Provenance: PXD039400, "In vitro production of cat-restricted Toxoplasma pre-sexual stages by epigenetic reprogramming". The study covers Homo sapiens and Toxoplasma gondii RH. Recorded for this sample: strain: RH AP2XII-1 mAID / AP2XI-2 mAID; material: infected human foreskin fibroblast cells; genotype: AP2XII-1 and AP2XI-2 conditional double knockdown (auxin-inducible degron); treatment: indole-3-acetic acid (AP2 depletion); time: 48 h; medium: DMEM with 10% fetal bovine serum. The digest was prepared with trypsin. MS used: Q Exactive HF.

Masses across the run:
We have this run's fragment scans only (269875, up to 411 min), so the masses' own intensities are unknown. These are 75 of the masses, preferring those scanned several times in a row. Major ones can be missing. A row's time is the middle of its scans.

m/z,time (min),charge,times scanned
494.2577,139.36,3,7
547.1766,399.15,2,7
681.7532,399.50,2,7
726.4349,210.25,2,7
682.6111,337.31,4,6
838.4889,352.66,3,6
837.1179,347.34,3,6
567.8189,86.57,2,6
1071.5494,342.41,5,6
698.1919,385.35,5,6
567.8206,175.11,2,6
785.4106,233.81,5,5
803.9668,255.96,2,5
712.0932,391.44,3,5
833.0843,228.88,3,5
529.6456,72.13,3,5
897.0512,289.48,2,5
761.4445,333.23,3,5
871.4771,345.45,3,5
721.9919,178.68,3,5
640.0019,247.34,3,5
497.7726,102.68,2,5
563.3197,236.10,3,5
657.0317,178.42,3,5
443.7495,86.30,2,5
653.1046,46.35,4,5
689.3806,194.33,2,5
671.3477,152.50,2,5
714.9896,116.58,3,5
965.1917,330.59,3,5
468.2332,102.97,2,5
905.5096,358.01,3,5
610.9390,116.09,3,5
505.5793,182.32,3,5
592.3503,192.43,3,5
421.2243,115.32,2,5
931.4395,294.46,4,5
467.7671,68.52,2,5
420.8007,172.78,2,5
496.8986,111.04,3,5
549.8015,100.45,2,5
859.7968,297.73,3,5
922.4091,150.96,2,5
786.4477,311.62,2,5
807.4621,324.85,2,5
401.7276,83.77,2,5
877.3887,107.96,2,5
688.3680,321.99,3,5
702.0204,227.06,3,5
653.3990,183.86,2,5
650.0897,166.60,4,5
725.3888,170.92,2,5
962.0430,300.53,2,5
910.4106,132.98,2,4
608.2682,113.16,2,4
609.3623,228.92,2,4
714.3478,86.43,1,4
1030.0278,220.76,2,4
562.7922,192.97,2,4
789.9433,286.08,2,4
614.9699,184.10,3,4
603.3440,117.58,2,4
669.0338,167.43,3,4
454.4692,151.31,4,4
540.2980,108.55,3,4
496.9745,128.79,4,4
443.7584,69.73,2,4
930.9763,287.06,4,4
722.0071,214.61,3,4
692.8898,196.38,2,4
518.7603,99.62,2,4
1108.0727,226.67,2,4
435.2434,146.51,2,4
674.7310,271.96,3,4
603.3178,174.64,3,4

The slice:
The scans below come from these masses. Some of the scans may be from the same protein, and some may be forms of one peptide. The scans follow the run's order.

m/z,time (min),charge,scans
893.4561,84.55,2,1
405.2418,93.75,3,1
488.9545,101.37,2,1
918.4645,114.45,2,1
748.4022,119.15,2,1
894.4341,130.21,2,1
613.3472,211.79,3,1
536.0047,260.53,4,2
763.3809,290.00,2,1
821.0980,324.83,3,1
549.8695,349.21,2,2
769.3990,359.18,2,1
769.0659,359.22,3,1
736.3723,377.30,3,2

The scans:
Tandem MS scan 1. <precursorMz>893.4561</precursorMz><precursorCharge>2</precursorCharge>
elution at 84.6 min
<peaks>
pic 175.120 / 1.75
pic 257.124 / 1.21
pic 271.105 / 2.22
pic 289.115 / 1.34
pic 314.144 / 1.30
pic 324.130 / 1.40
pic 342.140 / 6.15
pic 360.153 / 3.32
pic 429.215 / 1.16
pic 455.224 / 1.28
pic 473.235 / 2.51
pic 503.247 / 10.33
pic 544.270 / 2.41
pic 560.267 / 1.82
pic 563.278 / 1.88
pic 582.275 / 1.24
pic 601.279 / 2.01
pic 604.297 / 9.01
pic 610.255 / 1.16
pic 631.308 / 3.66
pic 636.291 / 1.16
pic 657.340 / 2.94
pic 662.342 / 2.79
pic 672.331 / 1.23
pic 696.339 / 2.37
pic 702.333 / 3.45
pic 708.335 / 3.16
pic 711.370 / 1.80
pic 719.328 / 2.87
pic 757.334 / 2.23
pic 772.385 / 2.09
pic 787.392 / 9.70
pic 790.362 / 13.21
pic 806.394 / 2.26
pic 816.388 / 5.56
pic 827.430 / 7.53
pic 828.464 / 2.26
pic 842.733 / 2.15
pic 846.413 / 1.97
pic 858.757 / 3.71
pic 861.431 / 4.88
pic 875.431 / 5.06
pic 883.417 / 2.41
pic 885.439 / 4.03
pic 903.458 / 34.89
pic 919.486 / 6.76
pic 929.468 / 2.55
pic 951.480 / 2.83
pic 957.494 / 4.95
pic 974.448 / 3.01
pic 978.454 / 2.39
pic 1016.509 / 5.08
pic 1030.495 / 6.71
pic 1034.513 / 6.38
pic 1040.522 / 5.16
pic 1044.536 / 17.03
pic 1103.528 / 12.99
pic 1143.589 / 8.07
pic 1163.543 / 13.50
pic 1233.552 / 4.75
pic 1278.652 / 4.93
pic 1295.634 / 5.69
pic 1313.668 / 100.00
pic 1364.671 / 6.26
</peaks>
Top candidate: SNSAIPLSSLNASAGGPDK (prob. 0.99)
Source protein: Uncharacterized protein (TGVEG_264090, V4ZHM6, Toxoplasma gondii)
Fragment annotation:
544.270  y6
631.308  y7
702.333  y8
816.388  y9
929.468  y10
1016.509  y11
1103.528  y12
657.340  y14++
289.115  b3
360.153  b4
473.235  b5
1313.668  b14
271.105  b3-H2O
342.140  b4-H2O
455.224  b5-H2O
1295.634  b14-H2O

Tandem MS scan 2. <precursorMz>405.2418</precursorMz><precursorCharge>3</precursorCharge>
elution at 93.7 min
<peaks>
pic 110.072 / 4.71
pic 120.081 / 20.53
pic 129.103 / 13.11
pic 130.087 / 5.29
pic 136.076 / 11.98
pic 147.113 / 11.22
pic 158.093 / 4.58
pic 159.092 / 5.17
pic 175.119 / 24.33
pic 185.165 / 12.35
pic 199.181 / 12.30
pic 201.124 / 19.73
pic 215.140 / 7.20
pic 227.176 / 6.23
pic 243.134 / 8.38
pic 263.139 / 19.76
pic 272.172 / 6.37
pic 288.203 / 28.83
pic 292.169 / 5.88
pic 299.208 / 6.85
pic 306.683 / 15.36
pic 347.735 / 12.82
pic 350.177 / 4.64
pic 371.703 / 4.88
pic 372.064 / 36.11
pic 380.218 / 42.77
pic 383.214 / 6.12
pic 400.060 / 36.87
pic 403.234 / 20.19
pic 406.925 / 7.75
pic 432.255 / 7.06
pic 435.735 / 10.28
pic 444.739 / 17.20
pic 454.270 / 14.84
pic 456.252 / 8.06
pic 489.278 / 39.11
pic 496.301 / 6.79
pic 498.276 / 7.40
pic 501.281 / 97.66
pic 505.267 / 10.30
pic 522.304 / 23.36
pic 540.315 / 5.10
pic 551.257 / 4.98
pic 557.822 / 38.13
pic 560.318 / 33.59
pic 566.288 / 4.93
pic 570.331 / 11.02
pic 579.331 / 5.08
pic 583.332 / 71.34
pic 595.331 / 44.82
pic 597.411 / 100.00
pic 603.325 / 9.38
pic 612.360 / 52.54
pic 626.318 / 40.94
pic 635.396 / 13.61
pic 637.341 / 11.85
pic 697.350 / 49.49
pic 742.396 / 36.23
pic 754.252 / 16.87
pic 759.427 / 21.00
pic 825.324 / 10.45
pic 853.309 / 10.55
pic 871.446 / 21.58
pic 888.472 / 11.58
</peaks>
Top candidate: VLLEFPSRPR (prob. 0.99)
Source protein: Uncharacterized protein (TGVEG_264090, V4ZHM6, Toxoplasma gondii)
Fragment annotation:
175.119  y1
272.172  y2
612.360  y5
306.683  y5++
759.427  y6
380.218  y6++
888.472  y7
444.739  y7++
501.281  y8++
557.822  y9++
158.093  y1-NH3
498.276  y4-NH3
595.331  y5-NH3
742.396  y6-NH3
371.703  y6-NH3++
871.446  y7-NH3
435.735  y7-H2O++
185.165  a2
120.081  imm F

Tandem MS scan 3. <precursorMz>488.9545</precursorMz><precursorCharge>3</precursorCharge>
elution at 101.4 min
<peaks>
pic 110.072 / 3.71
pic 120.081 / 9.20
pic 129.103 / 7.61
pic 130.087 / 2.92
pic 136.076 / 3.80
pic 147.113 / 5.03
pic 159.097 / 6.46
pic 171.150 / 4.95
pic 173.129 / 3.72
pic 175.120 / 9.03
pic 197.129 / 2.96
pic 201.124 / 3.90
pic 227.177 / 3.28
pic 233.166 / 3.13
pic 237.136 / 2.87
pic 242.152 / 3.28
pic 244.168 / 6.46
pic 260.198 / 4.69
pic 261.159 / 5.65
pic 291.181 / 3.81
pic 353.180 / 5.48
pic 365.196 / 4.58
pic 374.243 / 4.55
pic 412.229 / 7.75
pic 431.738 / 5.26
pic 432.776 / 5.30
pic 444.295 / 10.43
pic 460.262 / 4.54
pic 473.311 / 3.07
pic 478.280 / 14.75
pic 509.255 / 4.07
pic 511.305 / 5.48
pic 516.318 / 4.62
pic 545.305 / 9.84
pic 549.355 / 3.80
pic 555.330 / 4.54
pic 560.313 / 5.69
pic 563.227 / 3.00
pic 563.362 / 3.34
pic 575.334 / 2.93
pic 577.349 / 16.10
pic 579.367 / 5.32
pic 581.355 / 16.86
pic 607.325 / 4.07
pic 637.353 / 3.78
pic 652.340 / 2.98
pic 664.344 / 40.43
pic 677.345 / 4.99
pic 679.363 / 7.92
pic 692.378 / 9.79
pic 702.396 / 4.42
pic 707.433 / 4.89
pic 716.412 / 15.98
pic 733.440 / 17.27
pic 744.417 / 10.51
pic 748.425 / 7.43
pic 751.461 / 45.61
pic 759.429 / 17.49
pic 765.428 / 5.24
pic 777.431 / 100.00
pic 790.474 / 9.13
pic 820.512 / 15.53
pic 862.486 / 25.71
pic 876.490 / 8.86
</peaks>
Top candidate: KKTPPAPEQ(deam)LLNK (prob. 0.20) / KKTPPAPEQLLNK isolated at M+1 (prob. 0.05) / none of these (prob. 0.75)
The extra dalton could be deamidation or an isotope peak.
Source protein: Uncharacterized protein (TGVEG_264090, V4ZHM6, Toxoplasma gondii), if the peptide is right
Fragment annotation, assuming the first:
147.113  y1
261.159  y2
374.243  y3
244.168  y4++
129.103  b2++
130.087  y1-NH3
545.305  y10-H2O++

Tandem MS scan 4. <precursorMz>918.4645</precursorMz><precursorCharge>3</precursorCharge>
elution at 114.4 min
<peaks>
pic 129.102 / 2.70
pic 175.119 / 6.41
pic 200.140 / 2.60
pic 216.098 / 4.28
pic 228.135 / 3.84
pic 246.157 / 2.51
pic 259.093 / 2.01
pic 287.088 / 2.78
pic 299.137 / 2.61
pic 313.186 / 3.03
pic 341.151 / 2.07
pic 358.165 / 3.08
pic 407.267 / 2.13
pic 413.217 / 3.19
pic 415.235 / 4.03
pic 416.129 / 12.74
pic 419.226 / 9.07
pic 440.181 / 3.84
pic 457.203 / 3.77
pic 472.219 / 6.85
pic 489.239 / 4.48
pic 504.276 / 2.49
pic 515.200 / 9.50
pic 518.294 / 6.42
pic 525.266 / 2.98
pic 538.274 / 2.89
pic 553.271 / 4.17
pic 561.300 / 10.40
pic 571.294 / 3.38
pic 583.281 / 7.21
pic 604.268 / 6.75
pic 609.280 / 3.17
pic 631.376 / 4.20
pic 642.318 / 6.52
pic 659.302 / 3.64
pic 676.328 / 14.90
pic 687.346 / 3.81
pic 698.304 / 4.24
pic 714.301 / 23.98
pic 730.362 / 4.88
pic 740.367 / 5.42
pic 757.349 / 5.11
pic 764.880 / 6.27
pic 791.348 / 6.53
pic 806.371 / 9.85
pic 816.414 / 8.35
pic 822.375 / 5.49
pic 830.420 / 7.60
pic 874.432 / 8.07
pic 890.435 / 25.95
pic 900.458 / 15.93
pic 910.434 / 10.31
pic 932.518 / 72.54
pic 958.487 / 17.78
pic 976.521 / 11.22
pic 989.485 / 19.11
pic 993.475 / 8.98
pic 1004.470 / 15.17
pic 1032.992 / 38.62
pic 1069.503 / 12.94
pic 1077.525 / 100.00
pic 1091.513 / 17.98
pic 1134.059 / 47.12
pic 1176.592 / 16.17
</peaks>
Top candidate: NINAAIGIC(cam)SAHAALQDRPGSEDLTR isolated at M+3 (prob. 0.90)
Source protein: Uncharacterized protein (TGVEG_264090, V4ZHM6, Toxoplasma gondii)
Fragment annotation:
175.119  y1
504.276  y4
874.432  y8
764.880  y14++
1077.525  y20++
1134.059  y21++
228.135  b2
413.217  b4
910.434  b9-NH3
200.140  a2
313.186  int. ALQ

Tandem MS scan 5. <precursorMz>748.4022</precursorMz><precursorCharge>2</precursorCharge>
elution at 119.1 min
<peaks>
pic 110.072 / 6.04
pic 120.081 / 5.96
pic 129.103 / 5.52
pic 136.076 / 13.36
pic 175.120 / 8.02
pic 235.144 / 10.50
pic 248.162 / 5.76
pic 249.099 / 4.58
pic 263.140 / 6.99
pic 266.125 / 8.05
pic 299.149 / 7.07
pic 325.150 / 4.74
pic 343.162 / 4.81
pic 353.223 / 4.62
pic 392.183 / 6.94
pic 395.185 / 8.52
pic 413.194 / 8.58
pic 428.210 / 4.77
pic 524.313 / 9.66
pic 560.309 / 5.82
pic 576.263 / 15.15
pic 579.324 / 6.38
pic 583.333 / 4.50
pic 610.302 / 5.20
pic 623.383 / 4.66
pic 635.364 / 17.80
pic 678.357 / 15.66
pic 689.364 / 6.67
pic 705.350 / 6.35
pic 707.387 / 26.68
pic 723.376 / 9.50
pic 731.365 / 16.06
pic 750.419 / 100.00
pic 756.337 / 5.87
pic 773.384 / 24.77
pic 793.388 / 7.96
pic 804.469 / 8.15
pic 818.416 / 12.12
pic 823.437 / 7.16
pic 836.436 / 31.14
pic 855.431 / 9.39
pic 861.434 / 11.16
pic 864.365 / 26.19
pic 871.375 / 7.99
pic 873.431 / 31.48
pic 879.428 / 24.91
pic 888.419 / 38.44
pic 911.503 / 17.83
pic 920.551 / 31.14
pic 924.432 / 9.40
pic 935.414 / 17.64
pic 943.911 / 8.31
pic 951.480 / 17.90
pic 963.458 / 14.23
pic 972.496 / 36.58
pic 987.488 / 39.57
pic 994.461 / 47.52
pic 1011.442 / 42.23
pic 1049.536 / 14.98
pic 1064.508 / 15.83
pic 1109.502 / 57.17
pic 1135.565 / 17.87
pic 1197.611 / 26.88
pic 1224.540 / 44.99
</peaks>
Top candidate: HQFYPTVVYLTK (prob. 0.99)
Source protein: E3 ubiquitin-protein ligase synoviolin (SYVN1, Q86TM6, Homo sapiens)
Fragment annotation:
248.162  y2
524.313  y4
623.383  y5
920.551  y8
266.125  b2
413.194  b3
576.263  b4
873.431  b7
972.496  b8
1135.565  b9
129.103  y1-H2O
249.099  b2-NH3
395.185  b3-H2O
756.337  b6-H2O
855.431  b7-H2O
428.210  b7-H2O++
560.309  int. PTVVY
110.072  imm H
120.081  imm F
136.076  imm Y

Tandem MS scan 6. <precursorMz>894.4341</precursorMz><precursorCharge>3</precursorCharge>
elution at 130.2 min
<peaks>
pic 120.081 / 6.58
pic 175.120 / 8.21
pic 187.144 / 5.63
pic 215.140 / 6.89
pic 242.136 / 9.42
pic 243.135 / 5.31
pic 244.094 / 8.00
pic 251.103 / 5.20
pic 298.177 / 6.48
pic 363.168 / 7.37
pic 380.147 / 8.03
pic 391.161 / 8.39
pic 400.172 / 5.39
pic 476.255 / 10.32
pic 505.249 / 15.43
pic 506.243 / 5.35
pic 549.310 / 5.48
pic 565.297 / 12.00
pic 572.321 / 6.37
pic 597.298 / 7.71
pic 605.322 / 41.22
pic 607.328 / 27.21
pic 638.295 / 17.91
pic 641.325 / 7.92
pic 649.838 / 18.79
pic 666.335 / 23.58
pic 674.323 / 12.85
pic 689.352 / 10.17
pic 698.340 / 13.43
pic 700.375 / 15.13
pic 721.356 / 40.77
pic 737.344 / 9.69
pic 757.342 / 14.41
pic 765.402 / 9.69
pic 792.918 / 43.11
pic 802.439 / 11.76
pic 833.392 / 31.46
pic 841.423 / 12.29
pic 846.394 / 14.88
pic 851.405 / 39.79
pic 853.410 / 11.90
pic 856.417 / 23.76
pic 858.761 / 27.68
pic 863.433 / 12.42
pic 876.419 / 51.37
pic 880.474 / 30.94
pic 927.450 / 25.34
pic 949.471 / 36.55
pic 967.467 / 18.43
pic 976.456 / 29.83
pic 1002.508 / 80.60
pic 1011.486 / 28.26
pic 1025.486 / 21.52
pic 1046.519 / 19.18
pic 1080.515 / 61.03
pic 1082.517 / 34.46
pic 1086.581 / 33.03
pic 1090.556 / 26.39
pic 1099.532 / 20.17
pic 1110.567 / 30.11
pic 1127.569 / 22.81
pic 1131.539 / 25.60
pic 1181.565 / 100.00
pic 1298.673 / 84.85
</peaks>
Top candidate: TEETSEKPSIC(cam)GPPRLAHAEADER isolated at M+1 (prob. 0.35) / none of these (prob. 0.65)
Source protein: Uncharacterized protein (TGVEG_264090, V4ZHM6, Toxoplasma gondii), if the peptide is right
Fragment annotation:
175.120  y1
1011.486  y9
506.243  y9++
1002.508  y18++
757.342  b14++
927.450  b17++
1131.539  b21++

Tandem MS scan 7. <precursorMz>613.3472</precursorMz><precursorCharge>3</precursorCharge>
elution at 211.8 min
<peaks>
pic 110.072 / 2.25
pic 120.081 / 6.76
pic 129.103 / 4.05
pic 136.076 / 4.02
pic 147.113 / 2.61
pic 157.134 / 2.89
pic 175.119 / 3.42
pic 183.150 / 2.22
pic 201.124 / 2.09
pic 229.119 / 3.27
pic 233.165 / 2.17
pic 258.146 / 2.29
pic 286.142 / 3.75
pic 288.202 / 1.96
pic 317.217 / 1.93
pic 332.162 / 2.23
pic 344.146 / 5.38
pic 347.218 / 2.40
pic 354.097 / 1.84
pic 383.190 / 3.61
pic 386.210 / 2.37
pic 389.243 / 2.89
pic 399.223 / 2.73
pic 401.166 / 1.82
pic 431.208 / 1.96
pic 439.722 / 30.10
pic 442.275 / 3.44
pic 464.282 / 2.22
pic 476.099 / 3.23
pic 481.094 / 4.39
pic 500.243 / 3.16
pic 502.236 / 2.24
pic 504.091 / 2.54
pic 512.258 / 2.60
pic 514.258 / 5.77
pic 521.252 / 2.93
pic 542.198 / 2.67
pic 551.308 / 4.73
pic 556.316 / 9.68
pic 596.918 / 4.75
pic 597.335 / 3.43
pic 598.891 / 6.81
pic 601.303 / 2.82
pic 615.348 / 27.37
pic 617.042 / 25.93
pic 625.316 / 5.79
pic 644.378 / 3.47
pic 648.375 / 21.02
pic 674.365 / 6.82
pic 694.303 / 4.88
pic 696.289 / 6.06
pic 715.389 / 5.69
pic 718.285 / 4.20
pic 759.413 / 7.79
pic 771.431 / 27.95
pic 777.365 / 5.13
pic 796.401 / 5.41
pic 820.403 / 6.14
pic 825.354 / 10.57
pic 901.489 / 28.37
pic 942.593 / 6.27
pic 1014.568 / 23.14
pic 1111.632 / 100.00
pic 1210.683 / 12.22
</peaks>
Top candidate: LDDVAIVPLSVWRPEK isolated at M+1 (prob. 0.99)
Source protein: Uncharacterized protein (TGVEG_264090, V4ZHM6, Toxoplasma gondii)
Fragment annotation:
147.113  y1
715.389  y5
901.489  y7
1014.568  y8
1111.632  y9
556.316  y9++
1210.683  y10
229.119  b2
344.146  b3
514.258  b5
129.103  y1-H2O
258.146  y2-H2O
399.223  y6-NH3++
597.335  y10-NH3++
201.124  a2
286.142  int. DVA
401.166  int. DDVA

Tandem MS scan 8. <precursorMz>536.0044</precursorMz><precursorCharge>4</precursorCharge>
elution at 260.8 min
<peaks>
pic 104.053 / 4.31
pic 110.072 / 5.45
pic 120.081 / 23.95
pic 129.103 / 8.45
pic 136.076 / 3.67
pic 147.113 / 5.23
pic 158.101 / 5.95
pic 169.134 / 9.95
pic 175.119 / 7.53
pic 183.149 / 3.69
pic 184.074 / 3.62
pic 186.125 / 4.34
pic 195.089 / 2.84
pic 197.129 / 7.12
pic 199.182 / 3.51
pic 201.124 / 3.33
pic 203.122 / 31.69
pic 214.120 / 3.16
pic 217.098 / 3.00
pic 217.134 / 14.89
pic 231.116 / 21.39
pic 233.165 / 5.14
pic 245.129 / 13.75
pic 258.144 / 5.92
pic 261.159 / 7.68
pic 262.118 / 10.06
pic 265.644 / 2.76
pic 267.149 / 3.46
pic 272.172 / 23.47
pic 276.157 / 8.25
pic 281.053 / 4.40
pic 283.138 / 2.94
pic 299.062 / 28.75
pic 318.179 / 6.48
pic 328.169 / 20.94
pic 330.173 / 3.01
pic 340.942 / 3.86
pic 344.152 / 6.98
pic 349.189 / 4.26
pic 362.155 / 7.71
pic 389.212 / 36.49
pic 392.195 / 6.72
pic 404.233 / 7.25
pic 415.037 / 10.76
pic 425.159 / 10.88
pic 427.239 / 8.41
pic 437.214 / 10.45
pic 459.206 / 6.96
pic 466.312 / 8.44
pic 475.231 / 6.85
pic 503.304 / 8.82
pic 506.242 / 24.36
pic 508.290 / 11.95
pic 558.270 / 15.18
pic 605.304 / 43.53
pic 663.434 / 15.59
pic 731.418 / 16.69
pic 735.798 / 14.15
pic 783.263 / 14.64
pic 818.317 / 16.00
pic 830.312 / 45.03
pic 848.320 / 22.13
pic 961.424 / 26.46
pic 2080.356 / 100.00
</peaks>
Top candidate: not identified

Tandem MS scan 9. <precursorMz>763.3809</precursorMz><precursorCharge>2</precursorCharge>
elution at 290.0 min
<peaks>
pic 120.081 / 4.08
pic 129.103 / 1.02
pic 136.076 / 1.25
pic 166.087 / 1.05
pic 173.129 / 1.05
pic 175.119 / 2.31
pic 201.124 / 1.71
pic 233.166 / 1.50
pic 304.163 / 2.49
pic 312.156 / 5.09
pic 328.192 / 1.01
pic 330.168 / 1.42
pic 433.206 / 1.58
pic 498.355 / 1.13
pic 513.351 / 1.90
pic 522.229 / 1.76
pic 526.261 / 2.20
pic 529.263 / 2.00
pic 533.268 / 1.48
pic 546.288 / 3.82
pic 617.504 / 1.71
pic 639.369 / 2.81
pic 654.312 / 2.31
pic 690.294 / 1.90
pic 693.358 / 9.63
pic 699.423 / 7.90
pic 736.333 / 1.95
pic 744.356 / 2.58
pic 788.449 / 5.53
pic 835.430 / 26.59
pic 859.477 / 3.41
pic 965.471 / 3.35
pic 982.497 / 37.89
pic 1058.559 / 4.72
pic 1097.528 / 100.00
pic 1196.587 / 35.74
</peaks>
Top candidate: ESLVDFAAFLEER (prob. 0.99)
Source protein: Uncharacterized protein (TGVEG_264090, V4ZHM6, Toxoplasma gondii)
Fragment annotation:
175.119  y1
304.163  y2
433.206  y3
546.288  y4
693.358  y5
835.430  y7
982.497  y8
1097.528  y9
1196.587  y10
330.168  b3
529.263  y4-NH3
965.471  y8-NH3
312.156  b3-H2O
744.356  b7-H2O
173.129  int. SL-CO
201.124  int. SL
120.081  imm F

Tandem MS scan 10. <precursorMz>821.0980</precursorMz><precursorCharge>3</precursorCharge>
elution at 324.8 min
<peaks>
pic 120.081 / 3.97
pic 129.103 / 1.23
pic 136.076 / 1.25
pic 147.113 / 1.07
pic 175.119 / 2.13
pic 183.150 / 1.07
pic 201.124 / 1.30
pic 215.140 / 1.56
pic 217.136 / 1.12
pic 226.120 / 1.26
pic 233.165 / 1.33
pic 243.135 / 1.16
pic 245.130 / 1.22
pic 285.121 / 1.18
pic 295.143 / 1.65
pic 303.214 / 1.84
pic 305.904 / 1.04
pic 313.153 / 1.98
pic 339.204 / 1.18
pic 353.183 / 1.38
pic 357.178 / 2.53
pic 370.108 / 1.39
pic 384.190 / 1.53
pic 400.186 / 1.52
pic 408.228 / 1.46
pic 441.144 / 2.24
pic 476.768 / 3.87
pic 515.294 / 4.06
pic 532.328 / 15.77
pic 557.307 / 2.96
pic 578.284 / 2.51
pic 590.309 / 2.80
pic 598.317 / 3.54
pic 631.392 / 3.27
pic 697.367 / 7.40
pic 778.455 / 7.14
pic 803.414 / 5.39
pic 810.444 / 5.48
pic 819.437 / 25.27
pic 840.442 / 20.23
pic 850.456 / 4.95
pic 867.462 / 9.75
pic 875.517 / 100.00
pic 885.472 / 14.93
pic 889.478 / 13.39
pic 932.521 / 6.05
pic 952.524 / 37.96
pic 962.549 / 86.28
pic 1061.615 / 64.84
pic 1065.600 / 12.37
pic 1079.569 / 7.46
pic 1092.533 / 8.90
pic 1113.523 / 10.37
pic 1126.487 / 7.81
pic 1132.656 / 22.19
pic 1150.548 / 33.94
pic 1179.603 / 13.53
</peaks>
Top candidate: RLNPSEIAALFVTC(cam)GIDDIQTK (prob. 0.90)
Source protein: Uncharacterized protein (TGVEG_264090, V4ZHM6, Toxoplasma gondii)
Fragment annotation:
147.113  y1
889.478  y8
1150.548  y10
697.367  b6
810.444  b7
952.524  b9
476.768  b9++
1065.600  b10
129.103  y1-H2O
357.178  int. DIQ
120.081  imm F

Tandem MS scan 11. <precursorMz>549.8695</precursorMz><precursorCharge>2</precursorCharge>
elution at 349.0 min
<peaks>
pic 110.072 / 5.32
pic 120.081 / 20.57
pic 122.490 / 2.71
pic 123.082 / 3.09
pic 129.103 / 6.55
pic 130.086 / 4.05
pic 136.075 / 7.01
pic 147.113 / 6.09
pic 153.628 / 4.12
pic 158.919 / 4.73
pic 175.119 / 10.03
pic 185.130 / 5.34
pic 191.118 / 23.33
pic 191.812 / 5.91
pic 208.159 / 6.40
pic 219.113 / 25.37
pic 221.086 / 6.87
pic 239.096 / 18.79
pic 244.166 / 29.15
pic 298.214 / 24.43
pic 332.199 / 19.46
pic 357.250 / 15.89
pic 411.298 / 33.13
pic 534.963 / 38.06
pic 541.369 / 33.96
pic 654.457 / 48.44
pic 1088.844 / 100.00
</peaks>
Top candidate: AFLLLALLPK (prob. 0.99)
Source protein: Uncharacterized protein (TGVEG_264090, V4ZHM6, Toxoplasma gondii)
Fragment annotation:
147.113  y1
244.166  y2
357.250  y3
541.369  y5
654.457  y6
219.113  b2
332.199  b3
129.103  y1-H2O
130.086  y1-NH3
191.118  a2
185.130  int. LA
298.214  int. LLA
411.298  int. LLLA
120.081  imm F

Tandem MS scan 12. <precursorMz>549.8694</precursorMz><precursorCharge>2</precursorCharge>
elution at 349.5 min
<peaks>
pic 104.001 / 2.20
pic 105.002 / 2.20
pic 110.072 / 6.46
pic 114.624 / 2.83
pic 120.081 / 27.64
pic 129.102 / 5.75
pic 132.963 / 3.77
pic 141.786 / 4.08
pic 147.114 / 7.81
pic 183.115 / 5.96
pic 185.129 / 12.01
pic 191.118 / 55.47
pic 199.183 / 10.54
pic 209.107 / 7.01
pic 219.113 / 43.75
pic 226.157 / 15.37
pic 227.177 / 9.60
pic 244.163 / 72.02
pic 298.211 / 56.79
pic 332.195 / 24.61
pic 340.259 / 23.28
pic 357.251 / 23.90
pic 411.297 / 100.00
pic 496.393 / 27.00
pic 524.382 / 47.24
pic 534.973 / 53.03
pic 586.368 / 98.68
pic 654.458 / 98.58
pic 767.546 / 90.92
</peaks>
The same precursor as scan 11. Recurring here: scan 11's b2, b3, y1, y2, y3 and y6.
Top candidate: AFLLLALLPK (prob. 0.99)
Source protein: Uncharacterized protein (TGVEG_264090, V4ZHM6, Toxoplasma gondii)
Fragment annotation:
147.114  y1
244.163  y2
357.251  y3
654.458  y6
767.546  y7
219.113  b2
332.195  b3
129.102  y1-H2O
226.157  y2-H2O
191.118  a2
185.129  int. LA
199.183  int. LL-CO
227.177  int. LL
298.211  int. LLA
340.259  int. LLL
411.297  int. LLLA
120.081  imm F

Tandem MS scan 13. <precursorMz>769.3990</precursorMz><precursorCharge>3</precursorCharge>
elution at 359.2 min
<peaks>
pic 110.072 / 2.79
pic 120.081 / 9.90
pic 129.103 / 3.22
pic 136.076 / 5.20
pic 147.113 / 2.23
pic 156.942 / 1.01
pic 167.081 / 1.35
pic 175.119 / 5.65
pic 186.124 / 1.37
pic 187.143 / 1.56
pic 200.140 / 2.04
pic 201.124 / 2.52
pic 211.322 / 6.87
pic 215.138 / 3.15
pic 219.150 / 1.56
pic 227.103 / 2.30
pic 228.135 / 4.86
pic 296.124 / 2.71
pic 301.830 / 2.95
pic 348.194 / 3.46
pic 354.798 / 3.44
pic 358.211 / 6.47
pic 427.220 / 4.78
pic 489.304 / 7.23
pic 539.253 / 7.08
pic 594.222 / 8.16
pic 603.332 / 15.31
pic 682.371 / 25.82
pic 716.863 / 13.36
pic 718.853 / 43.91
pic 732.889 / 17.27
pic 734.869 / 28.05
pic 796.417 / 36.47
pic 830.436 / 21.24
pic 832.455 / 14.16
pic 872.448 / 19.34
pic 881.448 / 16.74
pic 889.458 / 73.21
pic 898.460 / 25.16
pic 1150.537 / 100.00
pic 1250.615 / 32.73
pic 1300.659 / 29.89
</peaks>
Top candidate: LNPSEIAALFVTC(cam)GIDDIQTK isolated at M+1 (prob. 0.90)
Source protein: Uncharacterized protein (TGVEG_264090, V4ZHM6, Toxoplasma gondii)
Fragment annotation:
147.113  y1
489.304  y4
832.455  y7
889.458  y8
1150.537  y10
228.135  b2
796.417  b8
129.103  y1-H2O
358.211  y3-H2O
872.448  y8-NH3
200.140  a2
201.124  int. VT
348.194  int. FVT
427.220  int. PSEI
120.081  imm F

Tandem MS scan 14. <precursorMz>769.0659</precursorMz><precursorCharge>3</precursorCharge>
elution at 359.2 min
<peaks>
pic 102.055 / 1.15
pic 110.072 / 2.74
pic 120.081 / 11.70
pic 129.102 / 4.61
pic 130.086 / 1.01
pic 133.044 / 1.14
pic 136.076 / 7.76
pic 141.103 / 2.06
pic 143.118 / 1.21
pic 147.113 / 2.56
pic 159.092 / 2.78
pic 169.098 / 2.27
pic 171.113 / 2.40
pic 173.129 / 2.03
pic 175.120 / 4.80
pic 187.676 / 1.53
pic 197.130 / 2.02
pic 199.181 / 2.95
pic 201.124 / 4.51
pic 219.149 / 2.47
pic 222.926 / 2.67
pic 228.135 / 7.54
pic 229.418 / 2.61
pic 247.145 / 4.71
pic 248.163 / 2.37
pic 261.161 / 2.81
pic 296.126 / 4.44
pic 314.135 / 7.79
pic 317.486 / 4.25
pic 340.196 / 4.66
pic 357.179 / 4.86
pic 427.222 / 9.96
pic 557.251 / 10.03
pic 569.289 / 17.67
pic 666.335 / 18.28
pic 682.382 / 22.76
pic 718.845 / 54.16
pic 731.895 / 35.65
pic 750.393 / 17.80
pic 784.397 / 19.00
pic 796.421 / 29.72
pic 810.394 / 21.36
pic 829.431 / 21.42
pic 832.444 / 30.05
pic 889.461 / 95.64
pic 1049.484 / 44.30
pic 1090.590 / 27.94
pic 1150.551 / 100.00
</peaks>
Relative to scan 10, this peptide measures about 156.10 Da lighter. Shared peaks include that scan's y1, y8 and y10. Moved by the same mass: scan 10's b9 to 796.421 (b8 here).
Top candidate: LNPSEIAALFVTC(cam)GIDDIQTK (prob. 0.90)
Source protein: Uncharacterized protein (TGVEG_264090, V4ZHM6, Toxoplasma gondii)
Fragment annotation:
147.113  y1
248.163  y2
832.444  y7
889.461  y8
1049.484  y9
1150.551  y10
228.135  b2
796.421  b8
129.102  y1-H2O
130.086  y1-NH3
143.118  int. GI-CO
171.113  int. GI
173.129  int. VT-CO
201.124  int. VT
219.149  int. FV-CO
247.145  int. FV
261.161  int. LF
296.126  int. PSE-H2O
314.135  int. PSE
357.179  int. DIQ
427.222  int. PSEI
102.055  imm E
120.081  imm F
133.044  imm C(cam)

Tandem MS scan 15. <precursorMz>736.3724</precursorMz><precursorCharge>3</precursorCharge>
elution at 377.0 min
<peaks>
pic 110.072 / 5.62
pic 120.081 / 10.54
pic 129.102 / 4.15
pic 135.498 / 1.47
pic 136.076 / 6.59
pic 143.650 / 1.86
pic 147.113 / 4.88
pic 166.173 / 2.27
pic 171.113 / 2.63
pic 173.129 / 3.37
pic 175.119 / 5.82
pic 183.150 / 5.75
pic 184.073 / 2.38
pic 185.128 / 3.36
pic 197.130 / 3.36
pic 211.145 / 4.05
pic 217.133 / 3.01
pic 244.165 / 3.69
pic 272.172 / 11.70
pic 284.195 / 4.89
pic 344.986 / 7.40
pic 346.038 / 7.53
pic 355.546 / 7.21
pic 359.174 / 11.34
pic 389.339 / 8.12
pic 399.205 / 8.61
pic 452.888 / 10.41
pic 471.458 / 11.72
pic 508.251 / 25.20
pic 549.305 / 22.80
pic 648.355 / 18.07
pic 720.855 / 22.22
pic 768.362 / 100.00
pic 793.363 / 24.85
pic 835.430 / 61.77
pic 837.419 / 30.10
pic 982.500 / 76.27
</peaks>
Top candidate: HADALPYPFNVFSSLFEPR (prob. 0.90)
Source protein: Uncharacterized protein (TGVEG_264090, V4ZHM6, Toxoplasma gondii)
Fragment annotation:
175.119  y1
272.172  y2
835.430  y7
982.500  y8
508.251  b5
768.362  b7
183.150  int. LP-CO
185.128  int. AL
211.145  int. LP
359.174  int. PFN
110.072  imm H
120.081  imm F
136.076  imm Y

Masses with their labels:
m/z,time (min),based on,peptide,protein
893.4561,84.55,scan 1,SNSAIPLSSLNASAGGPDK,Uncharacterized protein (V4ZHM6)
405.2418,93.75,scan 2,VLLEFPSRPR,Uncharacterized protein (V4ZHM6)
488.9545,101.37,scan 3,KKTPPAPEQ(deam)LLNK (only a guess),"Uncharacterized protein (V4ZHM6), if the peptide is right"
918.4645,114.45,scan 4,NINAAIGIC(cam)SAHAALQDRPGSEDLTR isolated at M+3,Uncharacterized protein (V4ZHM6)
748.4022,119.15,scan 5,HQFYPTVVYLTK,SYVN1
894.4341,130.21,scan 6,TEETSEKPSIC(cam)GPPRLAHAEADER isolated at M+1 (only a guess),"Uncharacterized protein (V4ZHM6), if the peptide is right"
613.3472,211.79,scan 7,LDDVAIVPLSVWRPEK isolated at M+1,Uncharacterized protein (V4ZHM6)
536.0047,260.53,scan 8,unknown,-
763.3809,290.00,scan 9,ESLVDFAAFLEER,Uncharacterized protein (V4ZHM6)
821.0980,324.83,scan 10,RLNPSEIAALFVTC(cam)GIDDIQTK,Uncharacterized protein (V4ZHM6)
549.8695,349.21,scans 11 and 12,AFLLLALLPK,Uncharacterized protein (V4ZHM6)
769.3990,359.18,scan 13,LNPSEIAALFVTC(cam)GIDDIQTK isolated at M+1,Uncharacterized protein (V4ZHM6)
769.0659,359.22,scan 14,LNPSEIAALFVTC(cam)GIDDIQTK,Uncharacterized protein (V4ZHM6)
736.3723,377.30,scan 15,HADALPYPFNVFSSLFEPR,Uncharacterized protein (V4ZHM6)

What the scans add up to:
- Scans 1, 2, 4, 7, 9, 10, 11, 12, 13, 14 and 15: 9 peptides of Uncharacterized protein (TGVEG_264090, V4ZHM6, Toxoplasma gondii). These scans cover residues 387-412, 506-527, 1221-1239, 1416-1425, 2052-2064, 2458-2467, 2567-2582 and 2765-2783 of its 2986 residues. Scans 3 and 6 may belong here too.